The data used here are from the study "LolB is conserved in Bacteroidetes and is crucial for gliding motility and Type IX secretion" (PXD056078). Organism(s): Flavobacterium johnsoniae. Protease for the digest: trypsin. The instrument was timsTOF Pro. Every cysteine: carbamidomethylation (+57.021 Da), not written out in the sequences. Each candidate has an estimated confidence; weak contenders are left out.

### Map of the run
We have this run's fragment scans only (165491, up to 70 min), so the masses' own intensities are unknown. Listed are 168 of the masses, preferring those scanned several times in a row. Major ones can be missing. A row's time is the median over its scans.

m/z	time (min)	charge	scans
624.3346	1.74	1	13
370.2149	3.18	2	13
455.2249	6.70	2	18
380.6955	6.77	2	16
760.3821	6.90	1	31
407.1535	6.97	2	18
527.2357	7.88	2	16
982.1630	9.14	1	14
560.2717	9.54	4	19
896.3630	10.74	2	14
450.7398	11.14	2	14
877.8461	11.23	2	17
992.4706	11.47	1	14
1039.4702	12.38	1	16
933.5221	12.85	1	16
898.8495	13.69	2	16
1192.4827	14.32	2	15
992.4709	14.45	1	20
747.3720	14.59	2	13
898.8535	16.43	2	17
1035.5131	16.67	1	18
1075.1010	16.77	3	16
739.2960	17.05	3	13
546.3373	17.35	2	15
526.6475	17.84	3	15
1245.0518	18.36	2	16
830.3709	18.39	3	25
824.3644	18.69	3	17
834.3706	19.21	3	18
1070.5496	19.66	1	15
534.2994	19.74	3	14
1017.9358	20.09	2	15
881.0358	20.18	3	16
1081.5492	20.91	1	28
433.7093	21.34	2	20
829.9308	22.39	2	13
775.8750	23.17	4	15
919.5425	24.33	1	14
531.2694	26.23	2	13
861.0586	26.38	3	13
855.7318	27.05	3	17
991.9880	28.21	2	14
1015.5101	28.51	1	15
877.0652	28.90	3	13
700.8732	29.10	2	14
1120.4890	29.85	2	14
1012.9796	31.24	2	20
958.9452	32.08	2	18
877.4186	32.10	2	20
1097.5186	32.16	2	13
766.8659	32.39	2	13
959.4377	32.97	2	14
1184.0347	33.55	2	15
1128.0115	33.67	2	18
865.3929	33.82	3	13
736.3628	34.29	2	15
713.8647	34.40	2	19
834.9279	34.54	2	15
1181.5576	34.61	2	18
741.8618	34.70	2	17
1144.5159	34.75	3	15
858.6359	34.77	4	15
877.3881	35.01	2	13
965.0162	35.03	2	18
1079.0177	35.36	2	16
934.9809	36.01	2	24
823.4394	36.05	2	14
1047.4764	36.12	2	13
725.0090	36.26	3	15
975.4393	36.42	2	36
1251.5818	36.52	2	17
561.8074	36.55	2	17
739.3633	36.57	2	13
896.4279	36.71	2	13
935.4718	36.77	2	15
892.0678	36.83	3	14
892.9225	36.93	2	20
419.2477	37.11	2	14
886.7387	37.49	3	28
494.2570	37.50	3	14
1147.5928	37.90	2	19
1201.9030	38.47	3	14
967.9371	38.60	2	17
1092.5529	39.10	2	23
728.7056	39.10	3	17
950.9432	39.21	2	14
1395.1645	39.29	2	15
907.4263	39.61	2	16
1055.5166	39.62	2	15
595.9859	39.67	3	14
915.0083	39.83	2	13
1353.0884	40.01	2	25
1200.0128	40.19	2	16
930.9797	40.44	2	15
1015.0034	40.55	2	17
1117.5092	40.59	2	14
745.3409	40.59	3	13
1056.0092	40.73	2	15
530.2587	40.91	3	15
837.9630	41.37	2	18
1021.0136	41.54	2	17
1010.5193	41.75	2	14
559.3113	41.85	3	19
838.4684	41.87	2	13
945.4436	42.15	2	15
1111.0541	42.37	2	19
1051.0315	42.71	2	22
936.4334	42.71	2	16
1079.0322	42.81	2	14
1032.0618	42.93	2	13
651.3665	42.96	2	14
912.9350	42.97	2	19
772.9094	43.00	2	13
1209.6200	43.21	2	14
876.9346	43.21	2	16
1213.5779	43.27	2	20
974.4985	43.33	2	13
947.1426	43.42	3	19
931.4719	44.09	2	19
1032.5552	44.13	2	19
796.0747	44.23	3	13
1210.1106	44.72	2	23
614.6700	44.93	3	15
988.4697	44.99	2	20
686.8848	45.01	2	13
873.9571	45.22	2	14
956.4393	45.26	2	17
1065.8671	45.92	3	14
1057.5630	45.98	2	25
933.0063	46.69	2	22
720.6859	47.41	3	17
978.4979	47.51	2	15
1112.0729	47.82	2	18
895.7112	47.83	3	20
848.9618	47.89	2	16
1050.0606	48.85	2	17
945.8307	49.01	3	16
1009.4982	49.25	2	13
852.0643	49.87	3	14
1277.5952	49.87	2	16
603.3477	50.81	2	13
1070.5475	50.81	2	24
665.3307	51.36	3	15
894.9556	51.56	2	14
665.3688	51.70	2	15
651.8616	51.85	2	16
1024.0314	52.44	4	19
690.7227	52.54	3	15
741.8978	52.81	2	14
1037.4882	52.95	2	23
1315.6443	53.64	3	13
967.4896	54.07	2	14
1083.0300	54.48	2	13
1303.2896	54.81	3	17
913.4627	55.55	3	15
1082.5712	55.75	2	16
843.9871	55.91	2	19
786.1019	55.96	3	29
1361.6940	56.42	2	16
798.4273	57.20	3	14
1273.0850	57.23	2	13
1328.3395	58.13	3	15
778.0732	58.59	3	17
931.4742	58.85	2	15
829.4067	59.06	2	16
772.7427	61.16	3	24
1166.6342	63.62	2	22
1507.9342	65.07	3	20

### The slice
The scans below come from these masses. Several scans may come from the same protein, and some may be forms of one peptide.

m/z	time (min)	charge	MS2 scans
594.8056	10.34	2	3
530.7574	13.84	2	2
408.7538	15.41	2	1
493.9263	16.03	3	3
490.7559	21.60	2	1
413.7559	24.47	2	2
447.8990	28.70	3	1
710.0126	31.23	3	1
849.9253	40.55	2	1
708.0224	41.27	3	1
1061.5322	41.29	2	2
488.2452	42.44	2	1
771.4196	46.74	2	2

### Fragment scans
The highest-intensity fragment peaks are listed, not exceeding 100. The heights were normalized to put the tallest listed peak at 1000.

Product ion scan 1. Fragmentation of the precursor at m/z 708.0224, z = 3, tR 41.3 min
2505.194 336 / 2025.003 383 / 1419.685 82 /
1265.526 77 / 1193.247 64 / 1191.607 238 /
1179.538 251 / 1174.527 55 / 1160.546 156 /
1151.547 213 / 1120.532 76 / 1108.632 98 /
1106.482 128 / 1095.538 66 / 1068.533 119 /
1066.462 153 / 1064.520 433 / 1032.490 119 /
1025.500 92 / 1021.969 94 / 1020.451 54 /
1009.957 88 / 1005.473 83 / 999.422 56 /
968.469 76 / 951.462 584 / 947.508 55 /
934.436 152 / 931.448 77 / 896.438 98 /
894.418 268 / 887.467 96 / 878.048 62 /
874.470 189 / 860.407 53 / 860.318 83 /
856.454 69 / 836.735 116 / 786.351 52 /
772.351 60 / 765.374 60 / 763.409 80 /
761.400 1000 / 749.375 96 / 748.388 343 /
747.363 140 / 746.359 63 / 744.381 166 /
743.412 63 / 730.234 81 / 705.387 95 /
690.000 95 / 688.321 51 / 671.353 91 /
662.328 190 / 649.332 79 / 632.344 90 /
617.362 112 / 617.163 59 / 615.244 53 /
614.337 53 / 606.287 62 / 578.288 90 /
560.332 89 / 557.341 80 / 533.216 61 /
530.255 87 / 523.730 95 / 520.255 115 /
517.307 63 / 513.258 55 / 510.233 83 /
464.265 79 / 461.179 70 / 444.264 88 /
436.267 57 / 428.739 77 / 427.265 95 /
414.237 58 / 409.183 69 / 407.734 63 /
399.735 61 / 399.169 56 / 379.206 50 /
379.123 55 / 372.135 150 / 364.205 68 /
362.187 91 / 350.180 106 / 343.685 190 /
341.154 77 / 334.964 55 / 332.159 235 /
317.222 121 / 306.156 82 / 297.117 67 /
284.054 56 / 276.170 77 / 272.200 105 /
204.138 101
Interpreted peaks: y2 at 204.14; y3 at 317.22; y5 at 560.33; y8 at 761.40; y9 at 874.47; b6 at 606.29; y7-H2O++ at 343.69; y8-NH3 at 744.38; y9-H2O at 856.45; y9-H2O++ at 428.74; y10-H2O++ at 464.27; b11-NH3 at 1160.55
Candidate: GIGYNTNQSEIAIGSGGWLGK
Estimated confidence: 0.45
Also possible: GIGYNTNQSEIAIGSGGWIGK [0.45]
These differ only by I and L, which have the same mass.
From: Rod shape determining protein RodA (SAMN05444388_101488, A0A1M5GN81)

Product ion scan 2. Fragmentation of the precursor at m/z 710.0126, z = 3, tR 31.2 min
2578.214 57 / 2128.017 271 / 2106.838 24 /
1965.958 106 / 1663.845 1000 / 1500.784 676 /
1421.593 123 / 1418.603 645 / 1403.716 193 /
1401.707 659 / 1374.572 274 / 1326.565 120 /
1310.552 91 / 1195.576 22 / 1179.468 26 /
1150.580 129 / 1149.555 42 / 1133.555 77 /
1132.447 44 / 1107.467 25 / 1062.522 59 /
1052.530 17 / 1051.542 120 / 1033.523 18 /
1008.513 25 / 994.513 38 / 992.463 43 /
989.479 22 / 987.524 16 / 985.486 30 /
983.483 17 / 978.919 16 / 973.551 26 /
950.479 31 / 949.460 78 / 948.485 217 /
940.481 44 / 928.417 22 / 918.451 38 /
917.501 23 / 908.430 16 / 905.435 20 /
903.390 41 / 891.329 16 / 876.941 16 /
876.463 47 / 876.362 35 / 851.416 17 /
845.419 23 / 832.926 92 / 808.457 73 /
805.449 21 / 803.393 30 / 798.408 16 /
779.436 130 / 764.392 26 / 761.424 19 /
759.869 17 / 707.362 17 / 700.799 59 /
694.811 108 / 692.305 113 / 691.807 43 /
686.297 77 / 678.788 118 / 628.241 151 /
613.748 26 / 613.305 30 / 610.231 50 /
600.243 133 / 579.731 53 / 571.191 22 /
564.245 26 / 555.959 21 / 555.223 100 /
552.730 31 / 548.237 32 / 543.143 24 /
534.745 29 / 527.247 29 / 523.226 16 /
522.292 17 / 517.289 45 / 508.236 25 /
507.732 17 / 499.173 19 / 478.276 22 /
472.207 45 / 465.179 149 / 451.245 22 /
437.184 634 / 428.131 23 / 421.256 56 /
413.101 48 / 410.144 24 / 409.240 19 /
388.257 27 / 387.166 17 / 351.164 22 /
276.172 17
Interpreted peaks: none
Candidate: unidentified

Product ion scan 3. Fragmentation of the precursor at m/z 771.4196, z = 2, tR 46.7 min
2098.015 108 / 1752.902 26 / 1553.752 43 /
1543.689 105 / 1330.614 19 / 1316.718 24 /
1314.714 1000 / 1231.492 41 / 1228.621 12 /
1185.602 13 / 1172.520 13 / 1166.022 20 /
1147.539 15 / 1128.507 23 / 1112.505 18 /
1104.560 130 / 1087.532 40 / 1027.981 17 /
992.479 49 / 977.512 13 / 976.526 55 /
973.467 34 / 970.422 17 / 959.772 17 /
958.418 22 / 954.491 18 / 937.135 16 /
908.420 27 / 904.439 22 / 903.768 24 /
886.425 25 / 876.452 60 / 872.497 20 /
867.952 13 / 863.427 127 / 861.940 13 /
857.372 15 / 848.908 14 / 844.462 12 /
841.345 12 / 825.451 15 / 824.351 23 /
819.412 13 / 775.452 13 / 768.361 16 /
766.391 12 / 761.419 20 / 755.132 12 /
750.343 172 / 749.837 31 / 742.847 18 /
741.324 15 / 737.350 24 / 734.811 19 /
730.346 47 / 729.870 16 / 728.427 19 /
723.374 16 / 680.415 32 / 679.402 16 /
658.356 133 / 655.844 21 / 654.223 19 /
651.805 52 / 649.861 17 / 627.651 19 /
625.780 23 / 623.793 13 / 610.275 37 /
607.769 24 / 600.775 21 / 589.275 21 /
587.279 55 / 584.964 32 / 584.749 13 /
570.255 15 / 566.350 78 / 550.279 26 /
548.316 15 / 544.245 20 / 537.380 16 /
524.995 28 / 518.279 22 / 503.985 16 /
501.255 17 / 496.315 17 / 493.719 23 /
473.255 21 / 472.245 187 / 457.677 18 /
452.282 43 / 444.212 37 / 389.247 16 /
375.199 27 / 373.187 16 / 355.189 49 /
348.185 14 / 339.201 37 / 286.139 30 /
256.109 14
Interpreted peaks: y3 at 375.20; y4 at 472.25; y5 at 587.28; y6 at 750.34; y7 at 863.43; y8 at 976.53; y9 at 1104.56; y11 at 1314.71; b6 at 679.40; y5-NH3 at 570.26; y9-NH3 at 1087.53; b5-H2O at 548.32; internal PIQ at 339.20
Candidate: NIPIQILYDPAER
Estimated confidence: 0.99
From: Glycosyltransferase involved in cell wall bisynthesis (SAMN05444388_101868, A0A1M5HHV9)

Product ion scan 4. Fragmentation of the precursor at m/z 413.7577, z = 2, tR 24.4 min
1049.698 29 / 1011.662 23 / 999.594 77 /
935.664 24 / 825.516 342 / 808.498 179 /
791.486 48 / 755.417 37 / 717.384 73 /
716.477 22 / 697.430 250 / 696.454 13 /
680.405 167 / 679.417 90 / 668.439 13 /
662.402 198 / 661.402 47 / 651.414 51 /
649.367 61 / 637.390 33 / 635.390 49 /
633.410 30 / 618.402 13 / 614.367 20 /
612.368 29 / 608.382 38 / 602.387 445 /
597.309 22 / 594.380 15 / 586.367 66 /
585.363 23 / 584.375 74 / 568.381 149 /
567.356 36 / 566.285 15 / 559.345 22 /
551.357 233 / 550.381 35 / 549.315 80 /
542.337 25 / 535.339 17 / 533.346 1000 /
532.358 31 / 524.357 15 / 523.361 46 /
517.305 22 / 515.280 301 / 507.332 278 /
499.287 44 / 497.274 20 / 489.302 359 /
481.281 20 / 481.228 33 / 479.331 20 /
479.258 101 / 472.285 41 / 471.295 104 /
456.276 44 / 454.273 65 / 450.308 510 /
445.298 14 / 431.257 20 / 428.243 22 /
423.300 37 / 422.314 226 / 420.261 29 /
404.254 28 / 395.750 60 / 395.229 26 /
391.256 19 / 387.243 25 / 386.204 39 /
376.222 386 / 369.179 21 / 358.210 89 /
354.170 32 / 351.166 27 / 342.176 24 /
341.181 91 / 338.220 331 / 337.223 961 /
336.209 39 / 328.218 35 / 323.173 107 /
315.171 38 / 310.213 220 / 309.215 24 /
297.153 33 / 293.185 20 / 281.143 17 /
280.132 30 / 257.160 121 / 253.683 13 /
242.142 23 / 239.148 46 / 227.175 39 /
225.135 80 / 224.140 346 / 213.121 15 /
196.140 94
Interpreted peaks: none
Candidate: not identified

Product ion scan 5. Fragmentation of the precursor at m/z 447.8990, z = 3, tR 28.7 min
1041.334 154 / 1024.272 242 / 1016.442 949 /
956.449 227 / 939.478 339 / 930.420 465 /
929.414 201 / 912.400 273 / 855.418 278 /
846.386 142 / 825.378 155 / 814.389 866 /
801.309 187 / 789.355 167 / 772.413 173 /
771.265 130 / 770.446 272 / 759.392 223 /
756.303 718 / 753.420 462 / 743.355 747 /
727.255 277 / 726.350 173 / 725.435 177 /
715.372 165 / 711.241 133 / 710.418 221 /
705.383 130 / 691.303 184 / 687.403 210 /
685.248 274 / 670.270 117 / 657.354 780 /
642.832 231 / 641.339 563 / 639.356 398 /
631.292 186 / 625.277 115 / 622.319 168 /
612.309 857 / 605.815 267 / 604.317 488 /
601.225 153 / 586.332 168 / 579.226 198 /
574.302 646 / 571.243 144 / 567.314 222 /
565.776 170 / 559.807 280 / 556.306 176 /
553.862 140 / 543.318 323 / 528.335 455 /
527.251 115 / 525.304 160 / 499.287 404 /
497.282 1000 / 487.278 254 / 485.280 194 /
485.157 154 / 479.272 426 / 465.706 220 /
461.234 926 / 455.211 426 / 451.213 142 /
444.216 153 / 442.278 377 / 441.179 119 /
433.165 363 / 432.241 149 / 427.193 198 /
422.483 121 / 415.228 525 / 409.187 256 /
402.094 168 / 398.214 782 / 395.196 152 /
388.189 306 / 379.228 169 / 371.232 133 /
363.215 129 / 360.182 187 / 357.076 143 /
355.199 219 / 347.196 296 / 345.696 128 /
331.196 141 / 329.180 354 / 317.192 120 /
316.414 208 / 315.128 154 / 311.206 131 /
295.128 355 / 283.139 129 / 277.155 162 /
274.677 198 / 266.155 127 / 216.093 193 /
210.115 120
Interpreted peaks: none
Candidate: none found
Some peaks fit a peptide that may have been co-isolated: KLEATNLLNEAK [z=3] - b3 at 371.23; y4 at 461.23; b6 at 657.35; y6 at 687.40; b7 at 770.45

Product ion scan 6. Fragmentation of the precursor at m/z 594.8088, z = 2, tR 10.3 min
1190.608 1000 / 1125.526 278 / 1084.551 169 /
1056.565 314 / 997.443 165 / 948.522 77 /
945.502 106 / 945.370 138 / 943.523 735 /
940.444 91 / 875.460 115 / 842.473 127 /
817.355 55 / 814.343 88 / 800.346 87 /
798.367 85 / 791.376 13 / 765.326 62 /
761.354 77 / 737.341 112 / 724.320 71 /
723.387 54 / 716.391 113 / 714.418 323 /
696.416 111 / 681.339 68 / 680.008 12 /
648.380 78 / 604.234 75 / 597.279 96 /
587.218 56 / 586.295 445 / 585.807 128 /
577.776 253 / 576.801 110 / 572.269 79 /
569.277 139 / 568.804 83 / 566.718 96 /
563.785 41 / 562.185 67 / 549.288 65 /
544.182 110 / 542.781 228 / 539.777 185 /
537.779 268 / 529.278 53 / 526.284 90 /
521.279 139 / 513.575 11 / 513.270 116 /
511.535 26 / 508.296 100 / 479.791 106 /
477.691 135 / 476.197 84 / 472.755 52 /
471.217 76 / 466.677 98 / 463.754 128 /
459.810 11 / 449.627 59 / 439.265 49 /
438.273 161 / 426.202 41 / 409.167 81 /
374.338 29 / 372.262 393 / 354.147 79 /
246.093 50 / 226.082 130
Interpreted peaks: y3 at 372.26; y6 at 714.42; y7 at 842.47; y8 at 943.52; y9++ at 537.78; b2 at 246.09; b5 at 604.23; b7 at 817.36; y6-H2O at 696.42; y8-NH3++ at 463.75; y9-H2O at 1056.57; y9-NH3++ at 529.28; b5-NH3 at 587.22; parent-H2O++ at 585.81; parent-NH3++ at 586.30; internal NVPK at 439.27
Candidate: NMTQENVPKK
Estimated confidence: 0.99
From: Glycosyltransferase involved in cell wall bisynthesis (SAMN05444388_101868, A0A1M5HHV9)

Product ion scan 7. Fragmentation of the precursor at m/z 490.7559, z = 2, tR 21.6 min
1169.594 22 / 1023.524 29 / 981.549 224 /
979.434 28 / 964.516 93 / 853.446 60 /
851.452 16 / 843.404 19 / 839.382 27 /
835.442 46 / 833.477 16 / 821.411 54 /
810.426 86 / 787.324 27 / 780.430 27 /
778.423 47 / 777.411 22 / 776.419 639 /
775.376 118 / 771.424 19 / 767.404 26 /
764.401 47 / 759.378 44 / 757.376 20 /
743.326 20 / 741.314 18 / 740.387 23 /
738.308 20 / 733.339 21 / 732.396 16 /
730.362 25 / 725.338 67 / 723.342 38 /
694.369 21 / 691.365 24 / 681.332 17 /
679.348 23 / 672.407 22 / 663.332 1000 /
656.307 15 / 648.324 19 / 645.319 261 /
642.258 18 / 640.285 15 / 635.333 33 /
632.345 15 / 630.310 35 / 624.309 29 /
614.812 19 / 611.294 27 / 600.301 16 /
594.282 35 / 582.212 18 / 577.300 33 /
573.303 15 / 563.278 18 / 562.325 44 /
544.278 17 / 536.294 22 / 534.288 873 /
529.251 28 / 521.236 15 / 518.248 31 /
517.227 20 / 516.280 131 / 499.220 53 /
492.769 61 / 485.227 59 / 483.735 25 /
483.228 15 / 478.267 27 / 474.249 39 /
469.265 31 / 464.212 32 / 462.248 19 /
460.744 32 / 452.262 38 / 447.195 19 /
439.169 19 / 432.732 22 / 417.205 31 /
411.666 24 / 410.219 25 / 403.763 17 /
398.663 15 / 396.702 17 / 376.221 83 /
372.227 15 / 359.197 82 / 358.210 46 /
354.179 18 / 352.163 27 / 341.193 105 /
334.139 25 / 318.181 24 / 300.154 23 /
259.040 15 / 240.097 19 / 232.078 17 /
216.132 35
Interpreted peaks: y3 at 376.22; y5 at 534.29; y6 at 663.33; y7 at 776.42; y8++ at 462.25; b3 at 318.18; b7 at 733.34; y3-H2O at 358.21; y3-NH3 at 359.20; y5-H2O at 516.28; y6-H2O at 645.32; y7-NH3 at 759.38; internal LEG at 300.15
Candidate: GFLEGTQTK
Estimated confidence: 0.99
From: Rod shape determining protein RodA (SAMN05444388_101488, A0A1M5GN81)

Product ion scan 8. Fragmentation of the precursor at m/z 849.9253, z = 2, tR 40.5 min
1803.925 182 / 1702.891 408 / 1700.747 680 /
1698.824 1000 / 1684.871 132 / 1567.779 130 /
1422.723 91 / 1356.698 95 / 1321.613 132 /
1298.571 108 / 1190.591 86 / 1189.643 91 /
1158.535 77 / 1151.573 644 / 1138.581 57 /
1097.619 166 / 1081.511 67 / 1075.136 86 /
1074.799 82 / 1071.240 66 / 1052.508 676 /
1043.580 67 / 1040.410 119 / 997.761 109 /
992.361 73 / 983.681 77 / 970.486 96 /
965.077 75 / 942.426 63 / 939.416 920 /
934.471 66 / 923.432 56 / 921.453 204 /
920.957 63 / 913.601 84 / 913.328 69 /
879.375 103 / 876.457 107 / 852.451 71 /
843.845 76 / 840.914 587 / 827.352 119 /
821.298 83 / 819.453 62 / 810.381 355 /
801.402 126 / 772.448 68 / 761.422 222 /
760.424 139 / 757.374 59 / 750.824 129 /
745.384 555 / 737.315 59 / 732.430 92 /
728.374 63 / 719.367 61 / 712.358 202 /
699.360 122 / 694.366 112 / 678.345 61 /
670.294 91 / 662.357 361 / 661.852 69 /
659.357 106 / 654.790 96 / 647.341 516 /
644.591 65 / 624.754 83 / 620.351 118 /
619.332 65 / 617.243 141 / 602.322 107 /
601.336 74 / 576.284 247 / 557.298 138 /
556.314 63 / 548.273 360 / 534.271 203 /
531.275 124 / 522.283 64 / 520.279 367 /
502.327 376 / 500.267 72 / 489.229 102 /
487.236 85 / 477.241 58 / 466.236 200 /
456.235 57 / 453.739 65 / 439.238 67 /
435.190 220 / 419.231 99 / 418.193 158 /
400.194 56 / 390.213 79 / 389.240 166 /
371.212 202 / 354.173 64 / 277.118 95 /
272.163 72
Interpreted peaks: y4 at 466.24; y7 at 810.38; y8 at 939.42; y9 at 1052.51; y10 at 1151.57; y10++ at 576.28; y13 at 1422.72; b2 at 277.12; b4 at 435.19; b5 at 548.27; b6 at 647.34; b7 at 760.42; a5 at 520.28; a7 at 732.43; parent-H2O++ at 840.91; internal TGI at 272.16
Candidate: FETGIVLEDTQSGFR
Estimated confidence: 0.99
From: Glycosyltransferase involved in cell wall bisynthesis (SAMN05444388_101868, A0A1M5HHV9)

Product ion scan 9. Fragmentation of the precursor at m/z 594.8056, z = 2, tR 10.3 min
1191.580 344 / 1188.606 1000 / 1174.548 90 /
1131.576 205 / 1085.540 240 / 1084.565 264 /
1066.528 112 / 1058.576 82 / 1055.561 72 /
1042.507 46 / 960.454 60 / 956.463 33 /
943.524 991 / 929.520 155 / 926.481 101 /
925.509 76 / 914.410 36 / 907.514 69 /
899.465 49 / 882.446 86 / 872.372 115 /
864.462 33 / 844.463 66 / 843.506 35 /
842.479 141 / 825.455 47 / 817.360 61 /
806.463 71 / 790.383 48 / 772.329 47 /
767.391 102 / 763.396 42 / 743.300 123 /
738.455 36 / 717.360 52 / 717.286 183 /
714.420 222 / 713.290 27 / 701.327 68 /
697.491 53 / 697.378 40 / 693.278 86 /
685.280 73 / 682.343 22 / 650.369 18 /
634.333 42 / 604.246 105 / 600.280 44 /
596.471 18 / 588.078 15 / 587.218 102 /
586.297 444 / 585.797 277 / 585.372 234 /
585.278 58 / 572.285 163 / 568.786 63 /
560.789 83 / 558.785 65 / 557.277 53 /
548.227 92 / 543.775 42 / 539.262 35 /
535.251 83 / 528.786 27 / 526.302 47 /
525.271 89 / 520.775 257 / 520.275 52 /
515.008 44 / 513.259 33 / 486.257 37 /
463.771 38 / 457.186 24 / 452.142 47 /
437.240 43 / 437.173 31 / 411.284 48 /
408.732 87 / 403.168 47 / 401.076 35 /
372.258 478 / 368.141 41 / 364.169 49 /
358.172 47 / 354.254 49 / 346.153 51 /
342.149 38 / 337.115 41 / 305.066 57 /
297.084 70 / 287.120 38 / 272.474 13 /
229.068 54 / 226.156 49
Same precursor as scan 6 and at about the same time. Shared peaks include scan 6's b5, b7, y3, y6, y7 and y8.
Interpreted peaks: y3 at 372.26; y5 at 585.37; y6 at 714.42; y7 at 842.48; y8 at 943.52; b5 at 604.25; b7 at 817.36; b8 at 914.41; b9 at 1042.51; y3-H2O at 354.25; y6-NH3 at 697.38; y7-NH3 at 825.46; y8-H2O at 925.51; y8-NH3 at 926.48; y9-H2O++ at 528.79; b2-NH3 at 229.07; b4-H2O at 457.19; b5-NH3 at 587.22; parent-H2O++ at 585.80; parent-NH3++ at 586.30; parent at 1188.61
Candidate: NMTQENVPKK
Estimated confidence: 0.99
From: Glycosyltransferase involved in cell wall bisynthesis (SAMN05444388_101868, A0A1M5HHV9)

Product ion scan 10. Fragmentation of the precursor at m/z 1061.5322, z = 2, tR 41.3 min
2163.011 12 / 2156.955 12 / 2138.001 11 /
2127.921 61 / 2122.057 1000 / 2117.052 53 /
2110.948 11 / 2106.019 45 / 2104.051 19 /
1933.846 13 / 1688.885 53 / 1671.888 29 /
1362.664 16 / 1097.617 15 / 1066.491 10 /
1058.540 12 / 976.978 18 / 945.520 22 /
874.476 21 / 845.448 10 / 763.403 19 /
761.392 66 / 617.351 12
Interpreted peaks: y6 at 617.35; y8 at 761.39; y9 at 874.48; y10 at 945.52; parent at 2122.06
Candidate: GIGYNTNQSEIAIGSGGWLGK
Estimated confidence: 0.30
Also possible: GIGYNTNQSEIAIGSGGWIGK [0.30]
These differ only by I and L, which have the same mass.
From: Rod shape determining protein RodA (SAMN05444388_101488, A0A1M5GN81), if the peptide is right

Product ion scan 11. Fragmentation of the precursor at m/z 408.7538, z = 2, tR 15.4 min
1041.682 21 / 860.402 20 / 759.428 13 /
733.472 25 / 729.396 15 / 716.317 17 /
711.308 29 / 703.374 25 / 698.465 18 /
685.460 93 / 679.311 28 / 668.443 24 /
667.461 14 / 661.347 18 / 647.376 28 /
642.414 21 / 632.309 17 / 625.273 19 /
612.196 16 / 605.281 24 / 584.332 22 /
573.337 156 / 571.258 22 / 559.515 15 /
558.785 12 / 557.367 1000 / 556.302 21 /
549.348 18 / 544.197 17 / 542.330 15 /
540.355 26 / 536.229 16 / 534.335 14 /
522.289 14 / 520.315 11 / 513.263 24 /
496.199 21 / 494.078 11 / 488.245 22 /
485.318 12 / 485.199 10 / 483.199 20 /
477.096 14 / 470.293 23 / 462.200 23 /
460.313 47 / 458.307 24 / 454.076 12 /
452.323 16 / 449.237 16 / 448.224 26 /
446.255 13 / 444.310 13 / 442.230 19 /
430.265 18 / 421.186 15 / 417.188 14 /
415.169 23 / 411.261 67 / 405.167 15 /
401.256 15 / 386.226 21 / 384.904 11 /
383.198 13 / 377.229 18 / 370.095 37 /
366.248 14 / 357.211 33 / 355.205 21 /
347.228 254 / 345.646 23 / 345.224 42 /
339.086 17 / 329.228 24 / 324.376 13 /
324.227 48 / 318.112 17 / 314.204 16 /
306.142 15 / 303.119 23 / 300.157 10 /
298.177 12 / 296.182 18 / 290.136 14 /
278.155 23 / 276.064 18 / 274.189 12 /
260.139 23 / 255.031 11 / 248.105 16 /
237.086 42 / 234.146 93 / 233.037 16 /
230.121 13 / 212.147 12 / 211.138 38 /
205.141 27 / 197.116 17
Interpreted peaks: y2 at 234.15; y3 at 347.23; y4 at 460.31; y5 at 557.37; y6 at 685.46; b2 at 260.14; y6-H2O at 667.46; y6-NH3 at 668.44; internal PII at 324.23; internal PIIS at 411.26; internal KPII at 452.32
Candidate: MKPIISK
Estimated confidence: 0.45
Also possible: MKPILSK [0.45]
These differ only by I and L, which have the same mass.
From: Glycosyltransferase involved in cell wall bisynthesis (SAMN05444388_101868, A0A1M5HHV9)

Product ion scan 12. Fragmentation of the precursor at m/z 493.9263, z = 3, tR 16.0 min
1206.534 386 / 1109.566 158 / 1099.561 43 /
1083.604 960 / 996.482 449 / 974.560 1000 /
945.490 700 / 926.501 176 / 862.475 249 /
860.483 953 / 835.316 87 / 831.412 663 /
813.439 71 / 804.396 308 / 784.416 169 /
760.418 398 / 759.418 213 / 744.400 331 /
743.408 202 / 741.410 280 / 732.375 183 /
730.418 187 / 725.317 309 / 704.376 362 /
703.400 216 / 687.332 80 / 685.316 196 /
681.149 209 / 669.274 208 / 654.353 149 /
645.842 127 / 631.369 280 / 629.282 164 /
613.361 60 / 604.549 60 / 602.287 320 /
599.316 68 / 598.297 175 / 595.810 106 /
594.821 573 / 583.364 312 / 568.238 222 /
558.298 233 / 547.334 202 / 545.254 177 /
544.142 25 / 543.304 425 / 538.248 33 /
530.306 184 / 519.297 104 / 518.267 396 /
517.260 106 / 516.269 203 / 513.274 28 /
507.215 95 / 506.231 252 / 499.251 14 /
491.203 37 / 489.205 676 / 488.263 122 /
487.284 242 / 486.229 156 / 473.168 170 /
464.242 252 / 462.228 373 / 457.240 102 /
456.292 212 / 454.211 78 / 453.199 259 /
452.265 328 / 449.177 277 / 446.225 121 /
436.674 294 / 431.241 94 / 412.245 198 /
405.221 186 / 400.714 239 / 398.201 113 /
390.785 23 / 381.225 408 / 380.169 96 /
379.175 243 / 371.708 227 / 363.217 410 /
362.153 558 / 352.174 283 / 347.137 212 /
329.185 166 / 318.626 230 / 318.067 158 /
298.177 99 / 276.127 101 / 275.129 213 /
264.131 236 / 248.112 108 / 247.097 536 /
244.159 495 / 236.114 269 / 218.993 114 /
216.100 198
Interpreted peaks: y3 at 381.23; y5 at 631.37; y6 at 759.42; y7 at 860.48; y8++ at 487.28; y10++ at 594.82; b4 at 507.22; b9 at 1099.56; y3-H2O at 363.22; y6-NH3++ at 371.71; y9-H2O at 1083.60; b4-H2O at 489.21; b5-H2O at 602.29; b7-H2O at 831.41; a2 at 264.13; internal SQL at 329.19; internal QIHH at 516.27
Candidate: QYSQLTQIHHPK
Estimated confidence: 0.98
From: Glycosyltransferase involved in cell wall bisynthesis (SAMN05444388_101868, A0A1M5HHV9)

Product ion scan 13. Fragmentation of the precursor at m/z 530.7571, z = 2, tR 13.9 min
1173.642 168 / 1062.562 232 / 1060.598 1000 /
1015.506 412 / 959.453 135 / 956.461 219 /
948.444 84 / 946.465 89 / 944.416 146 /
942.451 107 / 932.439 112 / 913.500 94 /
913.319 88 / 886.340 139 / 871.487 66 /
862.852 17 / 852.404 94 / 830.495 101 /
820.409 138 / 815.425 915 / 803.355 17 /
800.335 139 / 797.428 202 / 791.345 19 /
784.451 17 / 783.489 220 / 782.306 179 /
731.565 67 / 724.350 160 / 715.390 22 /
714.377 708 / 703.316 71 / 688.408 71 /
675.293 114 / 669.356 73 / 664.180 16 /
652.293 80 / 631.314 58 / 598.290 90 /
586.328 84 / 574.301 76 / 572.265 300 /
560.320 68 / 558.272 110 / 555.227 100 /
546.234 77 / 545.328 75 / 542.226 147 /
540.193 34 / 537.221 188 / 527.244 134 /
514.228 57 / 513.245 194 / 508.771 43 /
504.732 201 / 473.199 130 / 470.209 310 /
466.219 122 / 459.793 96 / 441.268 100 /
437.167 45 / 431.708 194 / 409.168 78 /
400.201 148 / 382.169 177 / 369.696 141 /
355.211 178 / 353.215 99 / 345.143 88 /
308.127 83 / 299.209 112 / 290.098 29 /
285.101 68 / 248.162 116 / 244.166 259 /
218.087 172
Against scan 9, the neutral mass is about 128.10 Da lighter. Shifted by that mass: scan 9's y3 to 244.17 (y2 here), y7 to 714.38 (y6 here), y8 to 815.43 (y7 here).
Interpreted peaks: y2 at 244.17; y6 at 714.38; y7 at 815.43; y8 at 946.47; internal TQEN at 473.20
Candidate: NMTQENVPK
Estimated confidence: 0.99
From: Glycosyltransferase involved in cell wall bisynthesis (SAMN05444388_101868, A0A1M5HHV9)

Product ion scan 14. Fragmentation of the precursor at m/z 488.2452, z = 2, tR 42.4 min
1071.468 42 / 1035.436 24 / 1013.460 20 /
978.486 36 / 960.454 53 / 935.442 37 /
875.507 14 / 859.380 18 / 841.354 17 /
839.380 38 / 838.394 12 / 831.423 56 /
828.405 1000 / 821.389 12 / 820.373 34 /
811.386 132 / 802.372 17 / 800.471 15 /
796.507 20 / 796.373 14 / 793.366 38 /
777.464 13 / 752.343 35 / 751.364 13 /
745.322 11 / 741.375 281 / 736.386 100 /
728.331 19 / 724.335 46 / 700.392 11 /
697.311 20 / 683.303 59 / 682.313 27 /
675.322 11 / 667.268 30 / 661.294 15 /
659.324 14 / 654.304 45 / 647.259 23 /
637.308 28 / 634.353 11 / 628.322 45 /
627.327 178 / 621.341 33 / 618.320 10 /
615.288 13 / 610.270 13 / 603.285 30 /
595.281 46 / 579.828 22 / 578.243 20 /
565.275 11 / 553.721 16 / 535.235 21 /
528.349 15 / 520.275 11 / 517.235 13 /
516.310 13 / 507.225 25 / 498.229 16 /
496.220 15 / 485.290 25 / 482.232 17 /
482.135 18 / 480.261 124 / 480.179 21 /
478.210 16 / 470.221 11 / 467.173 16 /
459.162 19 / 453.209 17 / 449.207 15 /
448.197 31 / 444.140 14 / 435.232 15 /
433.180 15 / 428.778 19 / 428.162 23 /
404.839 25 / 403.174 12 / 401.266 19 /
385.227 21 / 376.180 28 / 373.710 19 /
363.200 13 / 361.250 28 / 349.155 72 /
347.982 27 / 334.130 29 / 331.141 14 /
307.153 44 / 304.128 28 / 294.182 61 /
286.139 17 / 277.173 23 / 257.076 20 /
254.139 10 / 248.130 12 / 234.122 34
Interpreted peaks: y2 at 294.18; y3 at 480.26; y4 at 627.33; y5 at 741.38; y6 at 828.41; b3 at 349.16; b4 at 496.22; y6-NH3 at 811.39; b3-H2O at 331.14; b4-H2O at 478.21; internal NFW at 448.20; internal SNFW at 535.24
Candidate: FSNFWFK
Estimated confidence: 0.90
From: Glycosyltransferase involved in cell wall bisynthesis (SAMN05444388_101868, A0A1M5HHV9)

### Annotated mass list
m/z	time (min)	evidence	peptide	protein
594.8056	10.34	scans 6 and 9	NMTQENVPKK	Glycosyltransferase involved in cell wall bisynthesis (A0A1M5HHV9)
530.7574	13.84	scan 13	NMTQENVPK	Glycosyltransferase involved in cell wall bisynthesis (A0A1M5HHV9)
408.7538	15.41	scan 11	MKPIISK (I or L uncertain)	Glycosyltransferase involved in cell wall bisynthesis (A0A1M5HHV9)
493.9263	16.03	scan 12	QYSQLTQIHHPK	Glycosyltransferase involved in cell wall bisynthesis (A0A1M5HHV9)
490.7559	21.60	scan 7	GFLEGTQTK	Rod shape determining protein RodA (A0A1M5GN81)
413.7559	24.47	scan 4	unassigned	-
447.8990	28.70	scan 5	unassigned	-
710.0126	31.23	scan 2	unassigned	-
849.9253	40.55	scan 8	FETGIVLEDTQSGFR	Glycosyltransferase involved in cell wall bisynthesis (A0A1M5HHV9)
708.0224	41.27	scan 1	GIGYNTNQSEIAIGSGGWLGK (I or L uncertain)	Rod shape determining protein RodA (A0A1M5GN81)
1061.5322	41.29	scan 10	GIGYNTNQSEIAIGSGGWLGK (only a guess)	Rod shape determining protein RodA (A0A1M5GN81), if the peptide is right
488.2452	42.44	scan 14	FSNFWFK	Glycosyltransferase involved in cell wall bisynthesis (A0A1M5HHV9)
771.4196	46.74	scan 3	NIPIQILYDPAER	Glycosyltransferase involved in cell wall bisynthesis (A0A1M5HHV9)

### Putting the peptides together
- Scans 1 and 7: 2 peptides of Rod shape determining protein RodA (SAMN05444388_101488, A0A1M5GN81). These scans cover residues 267-296 of its 411 residues. Scan 10 may belong here too.
- Scans 3, 6, 8, 9, 11, 12, 13 and 14: 7 peptides of Glycosyltransferase involved in cell wall bisynthesis (SAMN05444388_101868, A0A1M5HHV9). These scans cover residues 1-7, 60-71, 128-137, 144-165 and 200-212 of its 395 residues.